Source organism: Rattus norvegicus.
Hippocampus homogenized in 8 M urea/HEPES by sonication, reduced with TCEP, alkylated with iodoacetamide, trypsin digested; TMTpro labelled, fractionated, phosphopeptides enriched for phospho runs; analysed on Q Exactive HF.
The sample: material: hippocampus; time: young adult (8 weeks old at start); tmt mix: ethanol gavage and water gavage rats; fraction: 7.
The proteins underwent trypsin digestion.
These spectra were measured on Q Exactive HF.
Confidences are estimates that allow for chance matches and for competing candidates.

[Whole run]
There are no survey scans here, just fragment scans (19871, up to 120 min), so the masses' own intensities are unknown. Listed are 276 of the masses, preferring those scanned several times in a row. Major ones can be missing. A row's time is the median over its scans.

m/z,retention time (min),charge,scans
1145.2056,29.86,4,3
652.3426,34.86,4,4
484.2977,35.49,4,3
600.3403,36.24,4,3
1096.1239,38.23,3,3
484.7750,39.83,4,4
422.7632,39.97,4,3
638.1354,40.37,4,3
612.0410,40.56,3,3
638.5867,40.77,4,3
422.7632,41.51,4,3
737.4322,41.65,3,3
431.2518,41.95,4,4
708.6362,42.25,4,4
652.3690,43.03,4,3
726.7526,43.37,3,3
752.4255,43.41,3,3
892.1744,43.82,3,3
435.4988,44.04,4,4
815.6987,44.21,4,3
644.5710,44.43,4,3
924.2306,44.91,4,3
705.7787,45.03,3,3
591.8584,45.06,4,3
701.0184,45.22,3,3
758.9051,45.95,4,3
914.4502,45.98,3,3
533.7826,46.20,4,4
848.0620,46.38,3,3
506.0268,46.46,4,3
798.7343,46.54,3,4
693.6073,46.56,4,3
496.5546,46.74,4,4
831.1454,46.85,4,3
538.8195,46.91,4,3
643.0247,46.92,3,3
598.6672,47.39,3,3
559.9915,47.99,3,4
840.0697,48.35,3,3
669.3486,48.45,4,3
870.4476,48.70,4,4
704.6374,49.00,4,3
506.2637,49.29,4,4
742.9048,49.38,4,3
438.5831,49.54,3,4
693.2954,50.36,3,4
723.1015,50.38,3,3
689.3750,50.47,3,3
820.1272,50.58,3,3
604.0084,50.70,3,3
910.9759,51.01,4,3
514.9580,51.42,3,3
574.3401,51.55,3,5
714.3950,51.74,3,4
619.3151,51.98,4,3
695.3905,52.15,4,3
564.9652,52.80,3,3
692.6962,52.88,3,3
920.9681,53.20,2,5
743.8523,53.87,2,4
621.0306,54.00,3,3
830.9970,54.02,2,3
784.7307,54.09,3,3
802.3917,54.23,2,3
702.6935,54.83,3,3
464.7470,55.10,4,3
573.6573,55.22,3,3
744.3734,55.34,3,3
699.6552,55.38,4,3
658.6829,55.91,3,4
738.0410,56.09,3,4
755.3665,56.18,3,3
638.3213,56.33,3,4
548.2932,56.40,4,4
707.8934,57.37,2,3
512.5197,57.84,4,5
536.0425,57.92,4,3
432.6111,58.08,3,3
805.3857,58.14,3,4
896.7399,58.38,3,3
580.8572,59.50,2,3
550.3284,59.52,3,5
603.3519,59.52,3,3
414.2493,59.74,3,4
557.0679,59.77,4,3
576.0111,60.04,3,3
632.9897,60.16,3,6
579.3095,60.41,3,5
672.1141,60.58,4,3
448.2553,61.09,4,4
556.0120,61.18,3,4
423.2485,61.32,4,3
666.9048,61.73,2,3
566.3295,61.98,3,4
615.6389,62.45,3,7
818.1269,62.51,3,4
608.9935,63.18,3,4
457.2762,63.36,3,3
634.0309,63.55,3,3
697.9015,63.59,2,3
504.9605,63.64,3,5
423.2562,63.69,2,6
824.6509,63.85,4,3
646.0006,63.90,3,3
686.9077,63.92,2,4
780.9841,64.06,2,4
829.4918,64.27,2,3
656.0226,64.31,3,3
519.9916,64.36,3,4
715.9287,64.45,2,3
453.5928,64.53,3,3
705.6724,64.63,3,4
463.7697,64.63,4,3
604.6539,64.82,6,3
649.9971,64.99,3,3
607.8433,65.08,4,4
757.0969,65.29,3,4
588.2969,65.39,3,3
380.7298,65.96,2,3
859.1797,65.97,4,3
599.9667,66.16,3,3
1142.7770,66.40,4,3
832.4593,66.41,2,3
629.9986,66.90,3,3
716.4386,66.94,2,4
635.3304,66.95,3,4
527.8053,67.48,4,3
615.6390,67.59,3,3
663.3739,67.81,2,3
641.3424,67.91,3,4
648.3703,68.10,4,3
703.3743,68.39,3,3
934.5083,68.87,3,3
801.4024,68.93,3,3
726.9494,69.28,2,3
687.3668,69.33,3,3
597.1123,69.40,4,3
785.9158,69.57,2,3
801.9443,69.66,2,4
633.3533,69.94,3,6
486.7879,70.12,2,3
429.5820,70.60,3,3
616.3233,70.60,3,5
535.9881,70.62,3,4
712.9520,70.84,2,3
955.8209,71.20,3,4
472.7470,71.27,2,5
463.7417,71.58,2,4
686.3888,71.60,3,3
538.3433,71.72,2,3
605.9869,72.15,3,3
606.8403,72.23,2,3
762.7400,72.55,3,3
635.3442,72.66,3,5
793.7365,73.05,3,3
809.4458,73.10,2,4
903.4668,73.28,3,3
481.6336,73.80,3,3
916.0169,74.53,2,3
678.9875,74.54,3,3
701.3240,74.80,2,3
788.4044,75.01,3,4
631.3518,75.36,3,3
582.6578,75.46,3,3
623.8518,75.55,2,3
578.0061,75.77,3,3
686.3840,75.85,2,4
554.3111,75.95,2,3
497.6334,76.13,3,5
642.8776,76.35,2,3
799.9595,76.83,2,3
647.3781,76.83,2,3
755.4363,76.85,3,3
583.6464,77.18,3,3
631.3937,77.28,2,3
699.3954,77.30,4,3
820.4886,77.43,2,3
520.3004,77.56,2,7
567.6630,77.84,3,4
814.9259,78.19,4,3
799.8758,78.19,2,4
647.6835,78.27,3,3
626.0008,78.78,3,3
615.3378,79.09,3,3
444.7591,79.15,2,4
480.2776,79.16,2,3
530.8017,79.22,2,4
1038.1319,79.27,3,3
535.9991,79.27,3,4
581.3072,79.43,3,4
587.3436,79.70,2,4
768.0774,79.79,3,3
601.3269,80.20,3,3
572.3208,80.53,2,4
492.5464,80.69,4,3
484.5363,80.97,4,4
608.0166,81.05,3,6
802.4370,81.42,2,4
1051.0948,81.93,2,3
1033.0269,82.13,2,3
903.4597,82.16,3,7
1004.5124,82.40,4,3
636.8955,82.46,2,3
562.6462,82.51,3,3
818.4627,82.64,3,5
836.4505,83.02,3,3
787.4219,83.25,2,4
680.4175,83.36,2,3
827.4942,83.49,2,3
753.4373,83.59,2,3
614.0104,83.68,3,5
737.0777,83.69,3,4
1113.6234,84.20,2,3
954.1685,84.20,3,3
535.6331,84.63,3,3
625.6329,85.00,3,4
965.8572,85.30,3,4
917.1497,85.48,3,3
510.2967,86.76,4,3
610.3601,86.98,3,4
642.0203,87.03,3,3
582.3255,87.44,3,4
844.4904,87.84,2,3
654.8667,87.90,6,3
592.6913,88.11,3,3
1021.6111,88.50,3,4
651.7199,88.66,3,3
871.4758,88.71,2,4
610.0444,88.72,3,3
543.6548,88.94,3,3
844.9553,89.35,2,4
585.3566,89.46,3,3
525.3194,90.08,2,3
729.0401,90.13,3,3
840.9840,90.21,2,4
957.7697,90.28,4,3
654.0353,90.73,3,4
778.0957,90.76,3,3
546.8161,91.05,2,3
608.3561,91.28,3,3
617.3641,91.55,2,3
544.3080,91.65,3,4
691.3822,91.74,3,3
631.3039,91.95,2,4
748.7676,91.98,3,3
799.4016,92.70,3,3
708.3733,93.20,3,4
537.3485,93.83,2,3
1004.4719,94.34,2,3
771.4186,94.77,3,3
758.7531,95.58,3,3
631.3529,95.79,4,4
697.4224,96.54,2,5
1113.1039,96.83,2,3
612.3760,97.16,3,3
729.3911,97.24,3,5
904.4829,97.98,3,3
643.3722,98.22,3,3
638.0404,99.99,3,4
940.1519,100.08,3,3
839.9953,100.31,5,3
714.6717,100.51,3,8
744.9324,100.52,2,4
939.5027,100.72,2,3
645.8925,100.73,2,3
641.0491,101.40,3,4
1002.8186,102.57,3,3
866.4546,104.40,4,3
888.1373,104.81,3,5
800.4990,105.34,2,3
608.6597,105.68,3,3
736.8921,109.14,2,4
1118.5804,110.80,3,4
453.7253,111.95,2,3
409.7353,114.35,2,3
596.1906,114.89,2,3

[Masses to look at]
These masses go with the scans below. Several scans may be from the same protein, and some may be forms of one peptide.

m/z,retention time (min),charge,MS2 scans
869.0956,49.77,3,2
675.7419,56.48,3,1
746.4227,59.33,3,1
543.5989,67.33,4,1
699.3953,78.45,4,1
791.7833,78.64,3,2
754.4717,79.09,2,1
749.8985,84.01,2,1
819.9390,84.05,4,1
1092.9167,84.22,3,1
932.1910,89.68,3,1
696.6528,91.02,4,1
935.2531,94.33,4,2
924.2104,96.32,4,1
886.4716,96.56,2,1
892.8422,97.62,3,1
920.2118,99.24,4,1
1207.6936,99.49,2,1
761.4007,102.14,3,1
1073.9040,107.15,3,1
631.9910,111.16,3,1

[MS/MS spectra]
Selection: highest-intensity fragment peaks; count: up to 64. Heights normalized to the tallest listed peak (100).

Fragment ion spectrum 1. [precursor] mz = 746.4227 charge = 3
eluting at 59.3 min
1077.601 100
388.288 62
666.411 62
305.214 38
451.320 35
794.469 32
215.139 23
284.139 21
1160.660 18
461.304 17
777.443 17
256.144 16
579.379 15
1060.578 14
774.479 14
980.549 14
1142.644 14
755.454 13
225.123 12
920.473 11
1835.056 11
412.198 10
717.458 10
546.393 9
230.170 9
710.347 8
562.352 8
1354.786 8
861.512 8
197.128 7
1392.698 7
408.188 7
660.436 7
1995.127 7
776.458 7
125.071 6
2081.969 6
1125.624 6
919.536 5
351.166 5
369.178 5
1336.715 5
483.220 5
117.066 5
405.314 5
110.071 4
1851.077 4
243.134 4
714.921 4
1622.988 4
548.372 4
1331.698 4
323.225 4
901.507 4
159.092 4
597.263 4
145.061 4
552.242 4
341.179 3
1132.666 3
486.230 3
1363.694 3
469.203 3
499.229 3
Suggested sequence: ELGSGGNLK[TMTpro]PWQSQK[TMTpro] 99%
Protein: Protein TANC2 (Tanc2, F1LTE0)
Fragment matches: 451.320 is y1 | 579.379 is y2 | 666.411 is y3 | 794.469 is y4 | 980.549 is y5 | 1077.601 is y6 | 755.454 is y7^2 | 1622.988 is y8 | 1851.077 is y11 | 1995.127 is y13 | 243.134 is b2 | 1160.660 is b9 | 562.352 is y2-17 | 776.458 is y4-18 | 777.443 is y4-17 | 1060.578 is y6-17 | 225.123 is b2-18 | 369.178 is b4-18 | 483.220 is b6-18 | 597.263 is b7-18 | 710.347 is b8-18 | 1142.644 is b9-18 | 215.139 is a2 | 1132.666 is a9 | 117.066 is int(GS-28) | 145.061 is int(GS) | 256.144 is int(PW-28) | 284.139 is int(PW) | 412.198 is int(PWQ) | 499.229 is int(PWQS) | 546.393 is int(LK[TMTpro]) | 660.436 is int(NLK[TMTpro]) | 717.458 is int(GNLK[TMTpro]) | 159.092 is Imm-W | 305.214 is cleaved tag

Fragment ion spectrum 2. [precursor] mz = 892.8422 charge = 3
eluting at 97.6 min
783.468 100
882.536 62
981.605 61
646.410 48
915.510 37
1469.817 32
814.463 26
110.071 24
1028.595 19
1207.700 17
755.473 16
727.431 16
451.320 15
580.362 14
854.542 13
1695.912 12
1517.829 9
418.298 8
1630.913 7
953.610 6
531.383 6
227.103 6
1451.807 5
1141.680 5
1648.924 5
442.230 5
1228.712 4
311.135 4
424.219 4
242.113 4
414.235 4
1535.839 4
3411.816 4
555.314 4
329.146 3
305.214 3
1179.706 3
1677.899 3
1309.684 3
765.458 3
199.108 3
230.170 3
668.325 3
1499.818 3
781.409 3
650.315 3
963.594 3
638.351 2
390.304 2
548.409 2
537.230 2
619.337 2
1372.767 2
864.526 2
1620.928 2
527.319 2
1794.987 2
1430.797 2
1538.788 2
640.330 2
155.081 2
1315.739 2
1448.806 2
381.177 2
Suggested sequence: [TMTpro]-IIDHVVPEPGSSLLTSFEK[TMTpro] 99%
Protein: Dihydropyrimidinase-related protein 1 (Crmp1, Q62950)
Fragment matches: 451.320 is y1 | 580.362 is y2 | 727.431 is y3 | 814.463 is y4 | 915.510 is y5 | 1028.595 is y6 | 1141.680 is y7 | 1228.712 is y8 | 1315.739 is y9 | 1372.767 is y10 | 1469.817 is y11 | 1695.912 is y13 | 1794.987 is y14 | 418.298 is b1 | 531.383 is b2 | 646.410 is b3 | 783.468 is b4 | 882.536 is b5 | 981.605 is b6 | 1207.700 is b8 | 1448.806 is b11 | 1535.839 is b12 | 1648.924 is b13 | 1451.807 is y11-18 | 1677.899 is y13-18 | 765.458 is b4-18 | 864.526 is b5-18 | 963.594 is b6-18 | 1430.797 is b11-18 | 1517.829 is b12-18 | 1630.913 is b13-18 | 390.304 is a1 | 755.473 is a4 | 854.542 is a5 | 953.610 is a6 | 1179.706 is a8 | 1620.928 is a13 | 155.081 is int(PG) | 199.108 is int(PE-28) | 227.103 is int(PE) | 242.113 is int(PGS) | 329.146 is int(PGSS) | 381.177 is int(PEPG) | 442.230 is int(PGSSL) | 555.314 is int(PGSSLL) | 110.071 is Imm-H | 305.214 is cleaved tag

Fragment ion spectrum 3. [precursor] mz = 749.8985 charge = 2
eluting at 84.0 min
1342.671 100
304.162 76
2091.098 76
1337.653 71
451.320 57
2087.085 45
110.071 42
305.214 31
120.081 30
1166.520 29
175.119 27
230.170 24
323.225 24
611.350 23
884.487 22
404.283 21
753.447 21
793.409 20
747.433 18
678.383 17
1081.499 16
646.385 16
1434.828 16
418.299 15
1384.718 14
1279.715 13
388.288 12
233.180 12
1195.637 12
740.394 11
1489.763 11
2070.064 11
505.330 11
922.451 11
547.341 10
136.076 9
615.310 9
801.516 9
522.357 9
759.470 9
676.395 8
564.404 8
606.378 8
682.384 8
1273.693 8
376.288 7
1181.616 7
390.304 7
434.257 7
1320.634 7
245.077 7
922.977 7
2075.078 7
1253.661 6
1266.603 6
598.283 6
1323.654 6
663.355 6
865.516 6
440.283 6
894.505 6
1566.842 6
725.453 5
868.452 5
Suggested sequence: [TMTpro]-LSTFMPVDER 99%
Protein: Protocadherin 7 (Pcdh7, A0A8I6AB03)
Fragment matches: 175.119 is y1 | 304.162 is y2 | 615.310 is y5 | 1081.499 is y9 | 418.299 is b1 | 505.330 is b2 | 606.378 is b3 | 753.447 is b4 | 884.487 is b5 | 1195.637 is b8 | 598.283 is y5-17 | 390.304 is a1 | 725.453 is a4 | 120.081 is Imm-F | 305.214 is cleaved tag

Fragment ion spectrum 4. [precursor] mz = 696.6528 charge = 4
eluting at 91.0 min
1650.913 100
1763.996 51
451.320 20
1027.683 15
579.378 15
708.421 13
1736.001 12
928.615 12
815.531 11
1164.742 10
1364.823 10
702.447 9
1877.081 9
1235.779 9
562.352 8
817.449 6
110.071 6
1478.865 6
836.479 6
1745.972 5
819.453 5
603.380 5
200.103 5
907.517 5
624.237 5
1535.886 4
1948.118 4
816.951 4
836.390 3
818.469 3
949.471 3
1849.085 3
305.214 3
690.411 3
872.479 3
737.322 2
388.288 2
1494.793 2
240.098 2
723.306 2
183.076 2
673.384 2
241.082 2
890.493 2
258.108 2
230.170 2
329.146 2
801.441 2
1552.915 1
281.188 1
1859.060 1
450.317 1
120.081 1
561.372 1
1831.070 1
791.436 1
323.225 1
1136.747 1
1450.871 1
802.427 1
Suggested sequence: [TMTpro]-GLGAVILVHAENGDLIAQEQK[TMTpro] 99%
Protein: Dihydropyrimidinase-related protein 1 (Crmp1, Q62950)
Fragment matches: 451.320 is y1 | 579.378 is y2 | 708.421 is y3 | 836.479 is y4 | 907.517 is y5 | 603.380 is b4 | 702.447 is b5 | 815.531 is b6 | 928.615 is b7 | 1027.683 is b8 | 1164.742 is b9 | 1235.779 is b10 | 1364.823 is b11 | 1478.865 is b12 | 1535.886 is b13 | 1650.913 is b14 | 1763.996 is b15 | 1877.081 is b16 | 1948.118 is b17 | 561.372 is y2-18 | 562.352 is y2-17 | 690.411 is y3-18 | 818.469 is y4-18 | 819.453 is y4-17 | 890.493 is y5-17 | 816.951 is b14-18^2 | 817.449 is b14-17^2 | 1745.972 is b15-18 | 1859.060 is b16-18 | 1136.747 is a9 | 1450.871 is a12 | 1736.001 is a15 | 1849.085 is a16 | 200.103 is int(AQ) | 240.098 is int(QE-18) | 258.108 is int(QE) | 329.146 is int(AQE) | 110.071 is Imm-H | 305.214 is cleaved tag

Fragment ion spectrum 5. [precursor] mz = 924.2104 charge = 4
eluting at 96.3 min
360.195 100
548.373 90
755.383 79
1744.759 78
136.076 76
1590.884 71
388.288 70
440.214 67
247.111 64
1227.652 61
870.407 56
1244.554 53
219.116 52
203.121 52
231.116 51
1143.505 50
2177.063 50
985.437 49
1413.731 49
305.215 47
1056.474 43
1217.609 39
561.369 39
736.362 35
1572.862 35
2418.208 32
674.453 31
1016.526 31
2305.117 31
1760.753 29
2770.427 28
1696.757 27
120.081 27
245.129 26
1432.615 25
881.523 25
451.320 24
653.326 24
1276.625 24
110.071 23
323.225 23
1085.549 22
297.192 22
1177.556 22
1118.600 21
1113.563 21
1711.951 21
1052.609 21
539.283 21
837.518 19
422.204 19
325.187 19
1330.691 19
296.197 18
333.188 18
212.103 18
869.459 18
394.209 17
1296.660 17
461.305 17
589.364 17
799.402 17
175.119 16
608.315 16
Suggested sequence: M[Oxidation]VIPGGIDVNTYLQK[TMTpro]PSQGMTSADDFFQGTR 95%
Protein: Dihydropyrimidinase-related protein 1 (Crmp1, Q62950)
Fragment matches: 175.119 is y1 | 333.188 is y3 | 608.315 is y5 | 755.383 is y6 | 870.407 is y7 | 985.437 is y8 | 1056.474 is y9 | 1143.505 is y10 | 1244.554 is y11 | 1432.615 is y13 | 1744.759 is y16 | 2177.063 is y17 | 2305.117 is y18 | 2418.208 is y19 | 247.111 is b2 | 360.195 is b3 | 799.402 is b8 | 1113.563 is b11 | 1276.625 is b12 | 296.197 is b3-64 | 219.116 is a2 | 212.103 is int(PGG) | 325.187 is int(IPGG) | 440.214 is int(PGGID) | 539.283 is int(PGGIDV) | 561.369 is int(QK[TMTpro]) | 674.453 is int(LQK[TMTpro]) | 837.518 is int(YLQK[TMTpro]) | 120.081 is Imm-F | 136.076 is Imm-Y | 305.215 is cleaved tag

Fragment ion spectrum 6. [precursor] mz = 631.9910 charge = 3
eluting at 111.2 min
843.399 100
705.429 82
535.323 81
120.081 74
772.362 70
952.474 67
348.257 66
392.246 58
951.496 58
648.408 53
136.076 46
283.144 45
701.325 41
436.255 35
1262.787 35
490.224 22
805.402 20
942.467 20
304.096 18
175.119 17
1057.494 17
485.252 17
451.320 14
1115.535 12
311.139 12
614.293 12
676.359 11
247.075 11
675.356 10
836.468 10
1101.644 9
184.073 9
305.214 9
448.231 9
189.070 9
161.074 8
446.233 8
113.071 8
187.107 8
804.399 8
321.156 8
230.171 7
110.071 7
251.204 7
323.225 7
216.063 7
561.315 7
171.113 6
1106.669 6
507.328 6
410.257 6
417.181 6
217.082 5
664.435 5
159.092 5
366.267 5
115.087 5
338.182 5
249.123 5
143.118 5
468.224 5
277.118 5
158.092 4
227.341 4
Suggested sequence: no reliable match

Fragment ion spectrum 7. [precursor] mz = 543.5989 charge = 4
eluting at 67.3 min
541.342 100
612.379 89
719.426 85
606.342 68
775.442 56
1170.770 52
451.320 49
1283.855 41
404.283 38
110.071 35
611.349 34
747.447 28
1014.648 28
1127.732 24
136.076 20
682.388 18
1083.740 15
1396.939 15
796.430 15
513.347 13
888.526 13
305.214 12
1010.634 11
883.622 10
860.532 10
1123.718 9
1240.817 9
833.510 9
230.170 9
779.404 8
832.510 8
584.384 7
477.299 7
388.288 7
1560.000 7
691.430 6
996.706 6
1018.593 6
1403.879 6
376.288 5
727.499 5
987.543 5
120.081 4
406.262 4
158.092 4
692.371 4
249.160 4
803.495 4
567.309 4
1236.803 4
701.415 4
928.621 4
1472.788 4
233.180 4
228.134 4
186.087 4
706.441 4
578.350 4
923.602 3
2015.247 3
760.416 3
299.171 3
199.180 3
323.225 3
Suggested sequence: [TMTpro]-VHAYIISSLK[TMTpro]K[TMTpro] 99%
Protein: EH domain-containing protein 1 (Ehd1, Q641Z6) (or a close relative)
Fragment matches: 451.320 is y1 | 883.622 is y2 | 996.706 is y3 | 1083.740 is y4 | 1170.770 is y5 | 1283.855 is y6 | 1396.939 is y7 | 1560.000 is y8 | 404.283 is b1 | 541.342 is b2 | 612.379 is b3 | 775.442 is b4 | 888.526 is b5 | 376.288 is a1 | 513.347 is a2 | 584.384 is a3 | 747.447 is a4 | 860.532 is a5 | 110.071 is Imm-H | 136.076 is Imm-Y | 305.214 is cleaved tag

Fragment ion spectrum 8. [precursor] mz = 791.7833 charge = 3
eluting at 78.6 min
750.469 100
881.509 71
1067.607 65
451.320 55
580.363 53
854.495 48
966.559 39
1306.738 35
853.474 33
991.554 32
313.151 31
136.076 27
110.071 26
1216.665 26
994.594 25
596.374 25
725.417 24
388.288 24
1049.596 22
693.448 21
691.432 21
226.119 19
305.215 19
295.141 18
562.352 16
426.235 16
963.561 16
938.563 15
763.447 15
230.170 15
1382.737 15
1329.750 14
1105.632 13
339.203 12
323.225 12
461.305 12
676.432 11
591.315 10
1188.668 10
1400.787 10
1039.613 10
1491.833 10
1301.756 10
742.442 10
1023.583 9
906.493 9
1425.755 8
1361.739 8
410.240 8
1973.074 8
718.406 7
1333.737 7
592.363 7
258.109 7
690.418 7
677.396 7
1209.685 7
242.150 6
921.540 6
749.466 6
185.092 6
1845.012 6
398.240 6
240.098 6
Suggested sequence: YK[TMTpro]EQLTPSQLMGLEK[TMTpro] 99%
Protein: Transcription factor A, mitochondrial (Tfam, Q91ZW1)
Fragment matches: 451.320 is y1 | 580.363 is y2 | 693.448 is y3 | 750.469 is y4 | 881.509 is y5 | 994.594 is y6 | 1209.685 is y8 | 1306.738 is y9 | 1105.632 is y14^2 | 596.374 is b2 | 725.417 is b3 | 853.474 is b4 | 966.559 is b5 | 1067.607 is b6 | 562.352 is y2-18 | 1049.596 is b6-18 | 1361.739 is b9-18 | 938.563 is a5 | 1039.613 is a6 | 185.092 is int(PS) | 240.098 is int(EQ-18) | 242.150 is int(QL) | 258.109 is int(EQ) | 295.141 is int(PSQ-18) | 313.151 is int(PSQ) | 426.235 is int(PSQL) | 136.076 is Imm-Y | 305.215 is cleaved tag

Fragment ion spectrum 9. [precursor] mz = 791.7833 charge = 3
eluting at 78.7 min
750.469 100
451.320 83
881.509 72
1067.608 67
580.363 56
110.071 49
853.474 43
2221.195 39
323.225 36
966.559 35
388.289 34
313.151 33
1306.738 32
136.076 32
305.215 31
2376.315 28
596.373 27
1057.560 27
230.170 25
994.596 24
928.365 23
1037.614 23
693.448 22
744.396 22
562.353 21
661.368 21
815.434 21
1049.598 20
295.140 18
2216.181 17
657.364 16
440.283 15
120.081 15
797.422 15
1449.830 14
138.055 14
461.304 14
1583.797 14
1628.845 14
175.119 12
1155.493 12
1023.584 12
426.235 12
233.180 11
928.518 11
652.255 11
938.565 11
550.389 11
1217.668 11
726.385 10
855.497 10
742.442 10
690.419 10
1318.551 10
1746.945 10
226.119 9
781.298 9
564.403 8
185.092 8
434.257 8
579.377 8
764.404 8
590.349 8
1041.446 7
Same precursor as scan 8 and at about the same time. The peaks in common include scan 8's b6, y1, y2, y3, y4, y5, y6 and y9.
Suggested sequence: YK[TMTpro]EQLTPSQLMGLEK[TMTpro] 99%
Protein: Transcription factor A, mitochondrial (Tfam, Q91ZW1)
Fragment matches: 451.320 is y1 | 580.363 is y2 | 693.448 is y3 | 750.469 is y4 | 881.509 is y5 | 994.596 is y6 | 1306.738 is y9 | 596.373 is b2 | 853.474 is b4 | 966.559 is b5 | 1067.608 is b6 | 562.353 is y2-18 | 1049.598 is b6-18 | 938.565 is a5 | 185.092 is int(PS) | 295.140 is int(PSQ-18) | 313.151 is int(PSQ) | 426.235 is int(PSQL) | 136.076 is Imm-Y | 305.215 is cleaved tag

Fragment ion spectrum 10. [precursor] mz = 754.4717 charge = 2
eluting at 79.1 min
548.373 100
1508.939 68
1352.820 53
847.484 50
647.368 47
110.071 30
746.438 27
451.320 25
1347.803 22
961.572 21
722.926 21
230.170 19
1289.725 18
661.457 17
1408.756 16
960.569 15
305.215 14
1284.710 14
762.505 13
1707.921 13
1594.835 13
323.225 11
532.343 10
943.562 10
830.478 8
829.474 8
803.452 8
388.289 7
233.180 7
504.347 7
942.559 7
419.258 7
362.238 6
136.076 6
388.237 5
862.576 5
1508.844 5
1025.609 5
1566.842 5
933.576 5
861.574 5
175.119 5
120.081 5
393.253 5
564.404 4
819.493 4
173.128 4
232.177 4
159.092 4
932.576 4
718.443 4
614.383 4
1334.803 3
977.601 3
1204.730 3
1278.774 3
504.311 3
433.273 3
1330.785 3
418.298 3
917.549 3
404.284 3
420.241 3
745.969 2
Suggested sequence: [TMTpro]-GGIDVTLPK[TMTpro] 99%
Protein: AHNAK nucleoprotein (Ahnak, A0ABK0LFP9)
Fragment matches: 451.320 is y1 | 548.373 is y2 | 661.457 is y3 | 762.505 is y4 | 861.574 is y5 | 362.238 is b1 | 419.258 is b2 | 532.343 is b3 | 647.368 is b4 | 746.438 is b5 | 847.484 is b6 | 960.569 is b7 | 829.474 is b6-18 | 942.559 is b7-18 | 504.347 is a3 | 718.443 is a5 | 819.493 is a6 | 932.576 is a7 | 305.215 is cleaved tag | 830.478 is b6-18 iso1

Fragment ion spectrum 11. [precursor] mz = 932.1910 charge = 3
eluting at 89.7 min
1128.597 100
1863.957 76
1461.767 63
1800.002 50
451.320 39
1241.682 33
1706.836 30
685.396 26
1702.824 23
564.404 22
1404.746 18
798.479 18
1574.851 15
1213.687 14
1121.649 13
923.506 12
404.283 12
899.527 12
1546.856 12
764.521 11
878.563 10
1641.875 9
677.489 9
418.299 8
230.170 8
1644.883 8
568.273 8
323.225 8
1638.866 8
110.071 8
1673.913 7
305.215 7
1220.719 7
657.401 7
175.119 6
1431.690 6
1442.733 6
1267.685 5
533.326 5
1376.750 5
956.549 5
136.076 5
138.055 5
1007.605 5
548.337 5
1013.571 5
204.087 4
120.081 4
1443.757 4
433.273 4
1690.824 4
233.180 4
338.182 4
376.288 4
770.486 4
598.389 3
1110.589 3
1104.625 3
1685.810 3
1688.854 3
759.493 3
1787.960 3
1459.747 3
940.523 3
Suggested sequence: [TMTpro]-VGSHITGGDIYGIVNENSLIK[TMTpro] 99%
Protein: V-type proton ATPase catalytic subunit A (Atp6v1a, A0A1W2Q641)
Fragment matches: 451.320 is y1 | 564.404 is y2 | 677.489 is y3 | 764.521 is y4 | 878.563 is y5 | 1007.605 is y6 | 1121.649 is y7 | 1220.719 is y8 | 404.283 is b1 | 548.337 is b3 | 685.396 is b4 | 798.479 is b5 | 899.527 is b6 | 956.549 is b7 | 1013.571 is b8 | 1128.597 is b9 | 1241.682 is b10 | 1404.746 is b11 | 1461.767 is b12 | 1574.851 is b13 | 1673.913 is b14 | 1787.960 is b15 | 1104.625 is y7-17 | 1110.589 is b9-18 | 1443.757 is b12-18 | 376.288 is a1 | 657.401 is a4 | 770.486 is a5 | 1213.687 is a10 | 1376.750 is a11 | 1546.856 is a13 | 338.182 is int(SHI) | 110.071 is Imm-H | 136.076 is Imm-Y | 305.215 is cleaved tag

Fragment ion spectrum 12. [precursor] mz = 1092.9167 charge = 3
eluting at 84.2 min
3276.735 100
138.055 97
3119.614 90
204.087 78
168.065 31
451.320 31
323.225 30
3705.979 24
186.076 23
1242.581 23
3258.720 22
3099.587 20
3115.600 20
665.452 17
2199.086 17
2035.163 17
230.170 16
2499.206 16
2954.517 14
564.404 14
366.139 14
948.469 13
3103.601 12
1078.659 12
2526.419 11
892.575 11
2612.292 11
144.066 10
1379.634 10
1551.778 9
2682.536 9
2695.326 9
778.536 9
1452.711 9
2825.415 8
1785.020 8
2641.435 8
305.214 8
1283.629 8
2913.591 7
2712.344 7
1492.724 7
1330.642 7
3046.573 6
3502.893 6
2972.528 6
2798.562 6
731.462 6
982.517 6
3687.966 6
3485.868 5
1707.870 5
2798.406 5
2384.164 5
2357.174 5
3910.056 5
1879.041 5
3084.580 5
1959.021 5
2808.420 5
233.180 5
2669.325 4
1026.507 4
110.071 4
Suggested sequence: [TMTpro]-FTDDDK[TMTpro]TDHLSWEWNLTIK[TMTpro] 90%
Protein: Rho GDP-dissociation inhibitor 1 (Arhgdia, Q5XI73)
Fragment matches: 451.320 is y1 | 564.404 is y2 | 665.452 is y3 | 778.536 is y4 | 892.575 is y5 | 1078.659 is y6 | 2199.086 is b13 | 2499.206 is b15 | 2612.292 is b16 | 2695.326 is b17-18 | 2808.420 is b18-18 | 3276.735 is precursor | 110.071 is Imm-H | 305.214 is cleaved tag

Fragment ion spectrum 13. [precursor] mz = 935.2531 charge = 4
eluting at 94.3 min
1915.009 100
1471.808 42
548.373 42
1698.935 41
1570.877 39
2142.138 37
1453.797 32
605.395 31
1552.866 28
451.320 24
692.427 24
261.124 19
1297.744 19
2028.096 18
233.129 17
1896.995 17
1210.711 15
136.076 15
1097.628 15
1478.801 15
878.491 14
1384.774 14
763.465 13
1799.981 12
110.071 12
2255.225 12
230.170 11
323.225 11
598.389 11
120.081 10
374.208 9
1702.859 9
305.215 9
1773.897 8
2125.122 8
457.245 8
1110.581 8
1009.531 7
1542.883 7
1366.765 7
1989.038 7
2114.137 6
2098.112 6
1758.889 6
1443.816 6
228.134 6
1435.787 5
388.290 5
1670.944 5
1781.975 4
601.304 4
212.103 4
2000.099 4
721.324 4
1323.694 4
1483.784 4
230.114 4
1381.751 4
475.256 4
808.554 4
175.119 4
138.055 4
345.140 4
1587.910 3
Suggested sequence: [TMTpro]-AK[TMTpro]C[Carbamidomethyl]ELSSSVQTDINLPYLTMDASGPK[TMTpro] 99%
Protein: Stress-70 protein, mitochondrial (Hspa9, P48721)
Fragment matches: 451.320 is y1 | 548.373 is y2 | 605.395 is y3 | 692.427 is y4 | 763.465 is y5 | 878.491 is y6 | 1009.531 is y7 | 1110.581 is y8 | 1483.784 is y11 | 808.554 is b2 | 1097.628 is b4 | 1210.711 is b5 | 1297.744 is b6 | 1384.774 is b7 | 1471.808 is b8 | 1570.877 is b9 | 1698.935 is b10 | 1799.981 is b11 | 1915.009 is b12 | 2028.096 is b13 | 2142.138 is b14 | 2255.225 is b15 | 1366.765 is b7-18 | 1453.797 is b8-18 | 1552.866 is b9-18 | 1781.975 is b11-18 | 1896.995 is b12-18 | 2125.122 is b14-17 | 1443.816 is a8 | 1542.883 is a9 | 1670.944 is a10 | 2000.099 is a13 | 2114.137 is a14 | 212.103 is int(QT-18) | 228.134 is int(VQ) | 230.114 is int(QT) | 233.129 is int(PY-28) | 261.124 is int(PY) | 345.140 is int(QTD) | 374.208 is int(LPY) | 475.256 is int(PYLT) | 721.324 is int(PYLTMD) | 136.076 is Imm-Y | 305.215 is cleaved tag

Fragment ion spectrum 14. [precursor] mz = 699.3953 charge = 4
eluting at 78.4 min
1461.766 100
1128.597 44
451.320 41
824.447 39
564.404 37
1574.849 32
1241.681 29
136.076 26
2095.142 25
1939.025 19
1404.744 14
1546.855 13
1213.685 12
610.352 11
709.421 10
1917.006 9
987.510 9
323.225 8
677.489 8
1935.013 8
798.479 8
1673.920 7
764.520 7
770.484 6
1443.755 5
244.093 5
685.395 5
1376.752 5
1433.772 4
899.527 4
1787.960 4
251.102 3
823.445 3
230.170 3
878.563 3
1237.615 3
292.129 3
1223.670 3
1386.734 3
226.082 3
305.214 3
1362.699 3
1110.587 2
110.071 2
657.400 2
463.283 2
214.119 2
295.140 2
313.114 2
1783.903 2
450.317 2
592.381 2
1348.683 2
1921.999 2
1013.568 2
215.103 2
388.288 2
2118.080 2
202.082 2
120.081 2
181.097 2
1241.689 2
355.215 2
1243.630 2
Same neutral mass as scan 11, at another charge, but 11 min earlier. The peaks in common include scan 11's b13, b14, b15, y1, y2, y3, y4 and y5.
Suggested sequence: [TMTpro]-VGSHITGGDIYGIVNENSLIK[TMTpro] 99%
Protein: V-type proton ATPase catalytic subunit A (Atp6v1a, A0A1W2Q641)
Fragment matches: 451.320 is y1 | 564.404 is y2 | 677.489 is y3 | 764.520 is y4 | 878.563 is y5 | 685.395 is b4 | 798.479 is b5 | 899.527 is b6 | 1013.568 is b8 | 1128.597 is b9 | 1241.681 is b10 | 1404.744 is b11 | 1461.766 is b12 | 1574.849 is b13 | 1673.920 is b14 | 1787.960 is b15 | 1917.006 is b16 | 2118.080 is b18 | 1110.587 is b9-18 | 1223.670 is b10-18 | 1386.734 is b11-18 | 1443.755 is b12-18 | 657.400 is a4 | 770.484 is a5 | 1213.685 is a10 | 1376.752 is a11 | 1433.772 is a12 | 1546.855 is a13 | 202.082 is int(NS) | 214.119 is int(VN) | 226.082 is int(NE-18) | 244.093 is int(NE) | 110.071 is Imm-H | 136.076 is Imm-Y | 305.214 is cleaved tag

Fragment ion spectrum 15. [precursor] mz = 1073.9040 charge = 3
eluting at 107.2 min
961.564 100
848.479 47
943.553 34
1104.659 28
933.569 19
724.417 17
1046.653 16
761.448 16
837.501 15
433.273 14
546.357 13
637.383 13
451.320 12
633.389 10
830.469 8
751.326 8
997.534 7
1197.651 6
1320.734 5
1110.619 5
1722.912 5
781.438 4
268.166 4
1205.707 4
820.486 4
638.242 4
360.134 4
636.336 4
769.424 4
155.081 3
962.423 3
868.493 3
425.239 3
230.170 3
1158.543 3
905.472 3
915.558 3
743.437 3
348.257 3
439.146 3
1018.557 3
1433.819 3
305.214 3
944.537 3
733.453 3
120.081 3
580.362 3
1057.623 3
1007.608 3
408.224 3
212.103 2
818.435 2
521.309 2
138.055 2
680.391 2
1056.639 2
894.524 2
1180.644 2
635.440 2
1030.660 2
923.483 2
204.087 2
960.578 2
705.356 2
Suggested sequence: FMC[Carbamidomethyl]AQLPNPVLDSISIIDTPGILSGEK[TMTpro] 99%
Protein: EH domain-containing protein 1 (Ehd1, Q641Z6)
Fragment matches: 451.320 is y1 | 580.362 is y2 | 637.383 is y3 | 724.417 is y4 | 837.501 is y5 | 1007.608 is y7 | 1104.659 is y8 | 1205.707 is y9 | 1320.734 is y10 | 1433.819 is y11 | 439.146 is b3 | 638.242 is b5 | 751.326 is b6 | 962.423 is b8 | 1158.543 is b10 | 268.166 is int(PGI) | 360.134 is int(C[Carbamidomethyl]AQ) | 408.224 is int(PNPV) | 425.239 is int(PVLD) | 521.309 is int(PNPVL) | 636.336 is int(PNPVLD) | 120.081 is Imm-F | 305.214 is cleaved tag

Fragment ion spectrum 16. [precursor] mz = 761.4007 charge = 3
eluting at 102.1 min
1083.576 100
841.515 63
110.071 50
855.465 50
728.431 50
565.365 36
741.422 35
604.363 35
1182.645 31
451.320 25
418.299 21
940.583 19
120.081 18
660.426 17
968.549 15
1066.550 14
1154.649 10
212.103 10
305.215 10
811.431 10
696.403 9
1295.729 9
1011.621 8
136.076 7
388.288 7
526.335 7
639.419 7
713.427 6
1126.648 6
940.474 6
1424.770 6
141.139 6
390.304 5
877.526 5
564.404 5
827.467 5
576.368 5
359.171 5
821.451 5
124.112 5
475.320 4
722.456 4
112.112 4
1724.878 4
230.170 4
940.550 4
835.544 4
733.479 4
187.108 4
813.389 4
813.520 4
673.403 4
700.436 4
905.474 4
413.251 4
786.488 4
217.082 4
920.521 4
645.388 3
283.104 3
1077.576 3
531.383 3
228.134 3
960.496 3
Suggested sequence: [TMTpro]-IFYLVADSEEDMNK[TMTpro] 99%
Protein: GRB2-associated binding protein 1 (Gab1, A0ABK0M2Z7)
Fragment matches: 451.320 is y1 | 696.403 is y3 | 811.431 is y4 | 940.474 is y5 | 418.299 is b1 | 565.365 is b2 | 728.431 is b3 | 841.515 is b4 | 940.583 is b5 | 1011.621 is b6 | 1126.648 is b7 | 390.304 is a1 | 700.436 is a3 | 813.520 is a4 | 120.081 is Imm-F | 136.076 is Imm-Y | 305.215 is cleaved tag

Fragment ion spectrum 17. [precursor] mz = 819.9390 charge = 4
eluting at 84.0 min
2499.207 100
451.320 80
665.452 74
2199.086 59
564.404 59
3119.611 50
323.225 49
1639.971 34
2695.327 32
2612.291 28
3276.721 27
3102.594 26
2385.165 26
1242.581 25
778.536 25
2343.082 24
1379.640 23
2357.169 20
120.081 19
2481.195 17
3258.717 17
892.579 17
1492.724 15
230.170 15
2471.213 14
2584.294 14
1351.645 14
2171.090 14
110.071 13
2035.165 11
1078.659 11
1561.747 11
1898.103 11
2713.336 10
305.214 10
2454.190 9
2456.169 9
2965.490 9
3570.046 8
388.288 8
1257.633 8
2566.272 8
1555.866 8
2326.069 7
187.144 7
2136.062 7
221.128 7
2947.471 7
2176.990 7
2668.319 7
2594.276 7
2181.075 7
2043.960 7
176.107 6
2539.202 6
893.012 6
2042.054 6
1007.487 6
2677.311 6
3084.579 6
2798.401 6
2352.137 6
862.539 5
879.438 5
The same neutral mass as scan 12, at another charge and at about the same time. The peaks in common include scan 12's b15, b16, y1, y2, y3, y4, y5 and y6.
Suggested sequence: [TMTpro]-FTDDDK[TMTpro]TDHLSWEWNLTIK[TMTpro] 90%
Protein: Rho GDP-dissociation inhibitor 1 (Arhgdia, Q5XI73)
Fragment matches: 451.320 is y1 | 564.404 is y2 | 665.452 is y3 | 778.536 is y4 | 892.579 is y5 | 1078.659 is y6 | 2199.086 is b13 | 2385.165 is b14 | 2499.207 is b15 | 2612.291 is b16 | 2713.336 is b17 | 2181.075 is b13-18 | 2481.195 is b15-18 | 2594.276 is b16-18 | 2695.327 is b17-18 | 2171.090 is a13 | 2357.169 is a14 | 2471.213 is a15 | 2584.294 is a16 | 3276.721 is precursor | 110.071 is Imm-H | 120.081 is Imm-F | 305.214 is cleaved tag

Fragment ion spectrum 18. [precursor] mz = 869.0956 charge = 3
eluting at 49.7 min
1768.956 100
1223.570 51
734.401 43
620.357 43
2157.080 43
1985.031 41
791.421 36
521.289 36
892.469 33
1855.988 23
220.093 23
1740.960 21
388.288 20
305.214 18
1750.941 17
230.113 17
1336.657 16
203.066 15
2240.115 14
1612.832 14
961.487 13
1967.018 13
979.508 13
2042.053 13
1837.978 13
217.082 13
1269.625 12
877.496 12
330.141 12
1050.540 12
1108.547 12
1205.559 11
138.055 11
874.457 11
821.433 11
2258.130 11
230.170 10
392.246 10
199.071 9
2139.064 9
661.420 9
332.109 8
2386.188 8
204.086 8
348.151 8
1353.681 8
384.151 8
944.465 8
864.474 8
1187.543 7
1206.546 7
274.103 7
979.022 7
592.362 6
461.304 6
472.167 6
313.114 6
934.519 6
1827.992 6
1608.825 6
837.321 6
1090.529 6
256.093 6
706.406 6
Suggested sequence: [TMTpro]-SEVNGTSEDIK[TMTpro]SEGDTQSN 99%
Protein: Luc7-like protein (A0ABK0LUQ5)
Fragment matches: 220.093 is y2 | 348.151 is y3 | 837.321 is y8 | 1269.625 is y9 | 392.246 is b1 | 521.289 is b2 | 620.357 is b3 | 734.401 is b4 | 791.421 is b5 | 892.469 is b6 | 979.508 is b7 | 1108.547 is b8 | 1223.570 is b9 | 1336.657 is b10 | 1768.956 is b11 | 1855.988 is b12 | 1985.031 is b13 | 2042.053 is b14 | 2157.080 is b15 | 2258.130 is b16 | 2386.188 is b17 | 203.066 is y2-17 | 330.141 is y3-18 | 874.457 is b6-18 | 961.487 is b7-18 | 1090.529 is b8-18 | 1205.559 is b9-18 | 1206.546 is b9-17 | 1750.941 is b11-18 | 1837.978 is b12-18 | 1967.018 is b13-18 | 2139.064 is b15-18 | 2240.115 is b16-18 | 592.362 is a3 | 706.406 is a4 | 864.474 is a6 | 1740.960 is a11 | 1827.992 is a12 | 199.071 is int(SE-18) | 217.082 is int(SE) | 230.113 is int(TQ) | 256.093 is int(SEG-18) | 274.103 is int(SEG) | 332.109 is int(SED) | 661.420 is int(DIK[TMTpro]) | 305.214 is cleaved tag

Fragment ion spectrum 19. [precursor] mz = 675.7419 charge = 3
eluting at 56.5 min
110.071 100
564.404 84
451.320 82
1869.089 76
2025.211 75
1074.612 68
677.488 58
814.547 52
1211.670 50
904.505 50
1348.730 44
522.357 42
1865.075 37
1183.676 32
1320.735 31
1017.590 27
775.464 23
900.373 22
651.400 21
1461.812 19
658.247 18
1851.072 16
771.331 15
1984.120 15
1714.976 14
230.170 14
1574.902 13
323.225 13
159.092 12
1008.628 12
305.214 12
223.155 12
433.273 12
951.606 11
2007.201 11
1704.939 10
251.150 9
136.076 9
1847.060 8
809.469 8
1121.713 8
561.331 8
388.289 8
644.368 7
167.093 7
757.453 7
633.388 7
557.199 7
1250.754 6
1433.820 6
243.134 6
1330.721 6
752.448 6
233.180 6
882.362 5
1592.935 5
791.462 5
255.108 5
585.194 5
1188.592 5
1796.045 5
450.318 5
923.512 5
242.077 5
Suggested sequence: [TMTpro]-QQTIELGHHILK[TMTpro] 99%
Protein: Protein TANC2 (Tanc2, F1LTE0)
Fragment matches: 451.320 is y1 | 564.404 is y2 | 677.488 is y3 | 814.547 is y4 | 951.606 is y5 | 1008.628 is y6 | 1121.713 is y7 | 1250.754 is y8 | 1592.935 is y11 | 433.273 is b1 | 561.331 is b2 | 775.464 is b4 | 904.505 is b5 | 1017.590 is b6 | 1074.612 is b7 | 1211.670 is b8 | 1348.730 is b9 | 1461.812 is b10 | 1574.902 is b11 | 644.368 is b3-18 | 757.453 is b4-18 | 1330.721 is b9-18 | 1183.676 is a8 | 1320.735 is a9 | 1433.820 is a10 | 2025.211 is precursor | 223.155 is int(HI-28) | 243.134 is int(IE) | 251.150 is int(HI) | 110.071 is Imm-H | 305.214 is cleaved tag

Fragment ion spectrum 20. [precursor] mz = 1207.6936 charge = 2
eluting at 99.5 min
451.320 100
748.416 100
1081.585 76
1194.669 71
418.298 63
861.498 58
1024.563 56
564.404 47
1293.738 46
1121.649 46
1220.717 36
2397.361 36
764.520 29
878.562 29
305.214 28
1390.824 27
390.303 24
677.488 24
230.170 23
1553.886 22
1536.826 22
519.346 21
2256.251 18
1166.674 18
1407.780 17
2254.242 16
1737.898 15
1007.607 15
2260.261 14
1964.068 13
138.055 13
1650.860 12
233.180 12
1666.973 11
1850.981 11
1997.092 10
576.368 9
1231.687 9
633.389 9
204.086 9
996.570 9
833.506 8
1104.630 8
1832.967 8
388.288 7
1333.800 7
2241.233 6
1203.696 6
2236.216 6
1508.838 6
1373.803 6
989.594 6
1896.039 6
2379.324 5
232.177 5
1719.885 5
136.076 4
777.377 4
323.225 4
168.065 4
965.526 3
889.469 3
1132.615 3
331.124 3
Against scan 11, the neutral mass is about 380.18 Da lighter. Shared peaks include that scan's y1, y2, y3, y4, y5, y6, y7 and y8. Shifted by that mass: that scan's b5 to 418.298 (b1 here), b6 to 519.346 (b2 here), b7 to 576.368 (b3 here), b8 to 633.389 (b4 here), b9 to 748.416 (b5 here).
Suggested sequence: [TMTpro]-ITGGDIYGIVNENSLIK[TMTpro] 99%
Protein: V-type proton ATPase catalytic subunit A (Atp6v1a, A0A1W2Q641)
Fragment matches: 451.320 is y1 | 564.404 is y2 | 677.488 is y3 | 764.520 is y4 | 878.562 is y5 | 1007.607 is y6 | 1121.649 is y7 | 1220.717 is y8 | 1333.800 is y9 | 1390.824 is y10 | 1553.886 is y11 | 1666.973 is y12 | 1896.039 is y15 | 1997.092 is y16 | 418.298 is b1 | 519.346 is b2 | 576.368 is b3 | 633.389 is b4 | 748.416 is b5 | 861.498 is b6 | 1024.563 is b7 | 1081.585 is b8 | 1194.669 is b9 | 1293.738 is b10 | 1407.780 is b11 | 1536.826 is b12 | 1650.860 is b13 | 1737.898 is b14 | 1850.981 is b15 | 1964.068 is b16 | 989.594 is y6-18 | 1104.630 is y7-17 | 1203.696 is y8-17 | 1373.803 is y10-17 | 1719.885 is b14-18 | 1832.967 is b15-18 | 390.303 is a1 | 833.506 is a6 | 996.570 is a7 | 1166.674 is a9 | 331.124 is int(ENS) | 136.076 is Imm-Y | 305.214 is cleaved tag

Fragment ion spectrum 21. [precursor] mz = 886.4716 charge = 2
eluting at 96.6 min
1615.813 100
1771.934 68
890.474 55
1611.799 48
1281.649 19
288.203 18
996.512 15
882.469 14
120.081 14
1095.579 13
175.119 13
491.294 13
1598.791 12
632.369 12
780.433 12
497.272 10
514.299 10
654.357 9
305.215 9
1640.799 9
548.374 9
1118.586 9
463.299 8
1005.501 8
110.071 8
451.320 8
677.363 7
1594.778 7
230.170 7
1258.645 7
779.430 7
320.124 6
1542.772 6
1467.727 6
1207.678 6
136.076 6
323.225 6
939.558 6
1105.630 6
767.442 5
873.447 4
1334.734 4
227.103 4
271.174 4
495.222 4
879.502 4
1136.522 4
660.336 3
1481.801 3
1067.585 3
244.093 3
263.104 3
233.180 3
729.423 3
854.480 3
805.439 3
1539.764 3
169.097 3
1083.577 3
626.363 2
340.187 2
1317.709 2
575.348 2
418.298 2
Suggested sequence: [TMTpro]-WYLDNVYPELR 99%
Protein: Polypeptide N-acetylgalactosaminyltransferase (Galnt2, D3ZFD2)
Fragment matches: 175.119 is y1 | 288.203 is y2 | 514.299 is y4 | 677.363 is y5 | 890.474 is y7 | 1005.501 is y8 | 1118.586 is y9 | 1281.649 is y10 | 491.294 is b1 | 654.357 is b2 | 767.442 is b3 | 882.469 is b4 | 996.512 is b5 | 1095.579 is b6 | 1258.645 is b7 | 271.174 is y2-17 | 497.272 is y4-17 | 660.336 is y5-17 | 873.447 is y7-17 | 463.299 is a1 | 626.363 is a2 | 854.480 is a4 | 1067.585 is a6 | 1771.934 is precursor | 340.187 is int(PEL) | 136.076 is Imm-Y | 305.215 is cleaved tag

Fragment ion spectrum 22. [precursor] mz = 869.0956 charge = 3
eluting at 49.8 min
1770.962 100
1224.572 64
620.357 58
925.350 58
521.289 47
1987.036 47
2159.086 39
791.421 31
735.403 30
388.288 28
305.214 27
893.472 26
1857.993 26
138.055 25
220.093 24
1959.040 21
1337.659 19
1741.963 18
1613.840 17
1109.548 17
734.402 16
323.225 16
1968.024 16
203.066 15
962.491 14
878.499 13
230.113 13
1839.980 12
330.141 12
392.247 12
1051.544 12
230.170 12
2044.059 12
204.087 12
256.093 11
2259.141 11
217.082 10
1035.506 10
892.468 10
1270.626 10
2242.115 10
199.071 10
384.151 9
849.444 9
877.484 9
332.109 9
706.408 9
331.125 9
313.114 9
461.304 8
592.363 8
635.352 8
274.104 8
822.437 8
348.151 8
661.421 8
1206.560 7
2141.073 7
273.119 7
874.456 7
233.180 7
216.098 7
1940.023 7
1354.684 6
Same precursor as scan 18 and at about the same time. Shared peaks include that scan's b1, b2, b3, b4, b5, b6, y2 and y3.
Suggested sequence: [TMTpro]-SEVNGTSEDIK[TMTpro]SEGDTQSN 90%
Protein: Luc7-like protein (A0ABK0LUQ5)
Fragment matches: 220.093 is y2 | 348.151 is y3 | 392.247 is b1 | 521.289 is b2 | 620.357 is b3 | 734.402 is b4 | 791.421 is b5 | 892.468 is b6 | 203.066 is y2-17 | 330.141 is y3-18 | 331.125 is y3-17 | 874.456 is b6-18 | 592.363 is a3 | 706.408 is a4 | 256.093 is int(SEG-18) | 273.119 is int(NGT) | 274.104 is int(SEG) | 332.109 is int(SED) | 661.421 is int(DIK[TMTpro]) | 305.214 is cleaved tag

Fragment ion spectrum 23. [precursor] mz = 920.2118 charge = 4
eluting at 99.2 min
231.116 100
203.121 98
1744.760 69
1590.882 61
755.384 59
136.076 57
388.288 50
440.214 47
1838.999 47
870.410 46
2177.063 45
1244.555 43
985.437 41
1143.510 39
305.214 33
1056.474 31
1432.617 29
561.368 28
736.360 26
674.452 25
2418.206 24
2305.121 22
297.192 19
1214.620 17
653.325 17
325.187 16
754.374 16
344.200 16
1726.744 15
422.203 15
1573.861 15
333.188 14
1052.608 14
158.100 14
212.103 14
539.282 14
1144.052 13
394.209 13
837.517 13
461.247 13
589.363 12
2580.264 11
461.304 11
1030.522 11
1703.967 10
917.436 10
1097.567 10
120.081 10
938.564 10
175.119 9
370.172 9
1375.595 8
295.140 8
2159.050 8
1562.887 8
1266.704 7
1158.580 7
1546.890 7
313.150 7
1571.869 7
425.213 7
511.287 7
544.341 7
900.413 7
Against scan 5, this peptide measures about 15.99 Da lighter. Shared peaks include that scan's y9, y10, y11, y13, y16, y17, y18 and y19. Shifted by that mass: scan 5's b2 to 231.116, b3 to 344.200, b11 to 1097.567.
Suggested sequence: MVIPGGIDVNTYLQK[TMTpro]PSQGMTSADDFFQGTR 99%
Protein: Dihydropyrimidinase-related protein 1 (Crmp1, Q62950)
Fragment matches: 175.119 is y1 | 333.188 is y3 | 461.247 is y4 | 755.384 is y6 | 870.410 is y7 | 985.437 is y8 | 1056.474 is y9 | 1143.510 is y10 | 1244.555 is y11 | 1375.595 is y12 | 1432.617 is y13 | 1744.760 is y16 | 2177.063 is y17 | 2305.121 is y18 | 2418.206 is y19 | 231.116 is b2 | 344.200 is b3 | 1097.567 is b11 | 1726.744 is y16-18 | 2159.050 is y17-18 | 1144.052 is y18-18^2 | 203.121 is a2 | 212.103 is int(PGG) | 295.140 is int(PSQ-18) | 313.150 is int(PSQ) | 325.187 is int(IPGG) | 370.172 is int(PSQG) | 440.214 is int(PGGID) | 539.282 is int(PGGIDV) | 561.368 is int(QK[TMTpro]) | 674.452 is int(LQK[TMTpro]) | 837.517 is int(YLQK[TMTpro]) | 120.081 is Imm-F | 136.076 is Imm-Y | 305.214 is cleaved tag

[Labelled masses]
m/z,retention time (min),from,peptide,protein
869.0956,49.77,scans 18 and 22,[TMTpro]-SEVNGTSEDIK[TMTpro]SEGDTQSN,Luc7-like protein (A0ABK0LUQ5)
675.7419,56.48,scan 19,[TMTpro]-QQTIELGHHILK[TMTpro],Tanc2
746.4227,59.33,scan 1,ELGSGGNLK[TMTpro]PWQSQK[TMTpro],Tanc2
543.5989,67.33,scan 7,[TMTpro]-VHAYIISSLK[TMTpro]K[TMTpro],Ehd1 (or a close relative)
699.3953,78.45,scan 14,[TMTpro]-VGSHITGGDIYGIVNENSLIK[TMTpro],Atp6v1a
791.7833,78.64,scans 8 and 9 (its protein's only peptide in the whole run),YK[TMTpro]EQLTPSQLMGLEK[TMTpro],Tfam (rests on one peptide)
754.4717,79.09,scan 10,[TMTpro]-GGIDVTLPK[TMTpro],Ahnak
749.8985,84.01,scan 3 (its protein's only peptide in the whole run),[TMTpro]-LSTFMPVDER,Pcdh7 (rests on one peptide)
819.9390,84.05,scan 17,[TMTpro]-FTDDDK[TMTpro]TDHLSWEWNLTIK[TMTpro],Arhgdia
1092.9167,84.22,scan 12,[TMTpro]-FTDDDK[TMTpro]TDHLSWEWNLTIK[TMTpro],Arhgdia
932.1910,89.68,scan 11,[TMTpro]-VGSHITGGDIYGIVNENSLIK[TMTpro],Atp6v1a
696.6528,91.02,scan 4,[TMTpro]-GLGAVILVHAENGDLIAQEQK[TMTpro],Crmp1
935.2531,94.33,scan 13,[TMTpro]-AK[TMTpro]C[Carbamidomethyl]ELSSSVQTDINLPYLTMDASGPK[TMTpro],Hspa9
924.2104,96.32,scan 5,M[Oxidation]VIPGGIDVNTYLQK[TMTpro]PSQGMTSADDFFQGTR,Crmp1
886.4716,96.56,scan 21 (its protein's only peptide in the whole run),[TMTpro]-WYLDNVYPELR,Galnt2 (rests on one peptide)
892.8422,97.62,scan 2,[TMTpro]-IIDHVVPEPGSSLLTSFEK[TMTpro],Crmp1
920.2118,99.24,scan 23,MVIPGGIDVNTYLQK[TMTpro]PSQGMTSADDFFQGTR,Crmp1
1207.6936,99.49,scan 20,[TMTpro]-ITGGDIYGIVNENSLIK[TMTpro],Atp6v1a
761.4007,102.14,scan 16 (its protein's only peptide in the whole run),[TMTpro]-IFYLVADSEEDMNK[TMTpro],Gab1 (rests on one peptide)
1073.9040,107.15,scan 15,FMC[Carbamidomethyl]AQLPNPVLDSISIIDTPGILSGEK[TMTpro],Ehd1
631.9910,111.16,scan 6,unknown,-

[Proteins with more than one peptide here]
- Scans 1 and 19: 2 peptides of Protein TANC2 (Tanc2, F1LTE0). These scans cover residues 204-218 and 807-818 of its 1992 residues.
- Scans 2, 4, 5 and 23: 3 peptides of Dihydropyrimidinase-related protein 1 (Crmp1, Q62950). These scans cover residues 64-94, 104-122 and 190-210 of its 572 residues.
- Scans 7 and 15: 2 peptides of EH domain-containing protein 1 (Ehd1, Q641Z6). These scans cover residues 136-162 and 306-316 of its 534 residues. 1 of the peptides could also come from a close relative.
- Scans 11, 14 and 20: 2 peptides of V-type proton ATPase catalytic subunit A (Atp6v1a, A0A1W2Q641). These scans cover residues 189-209 of its 663 residues.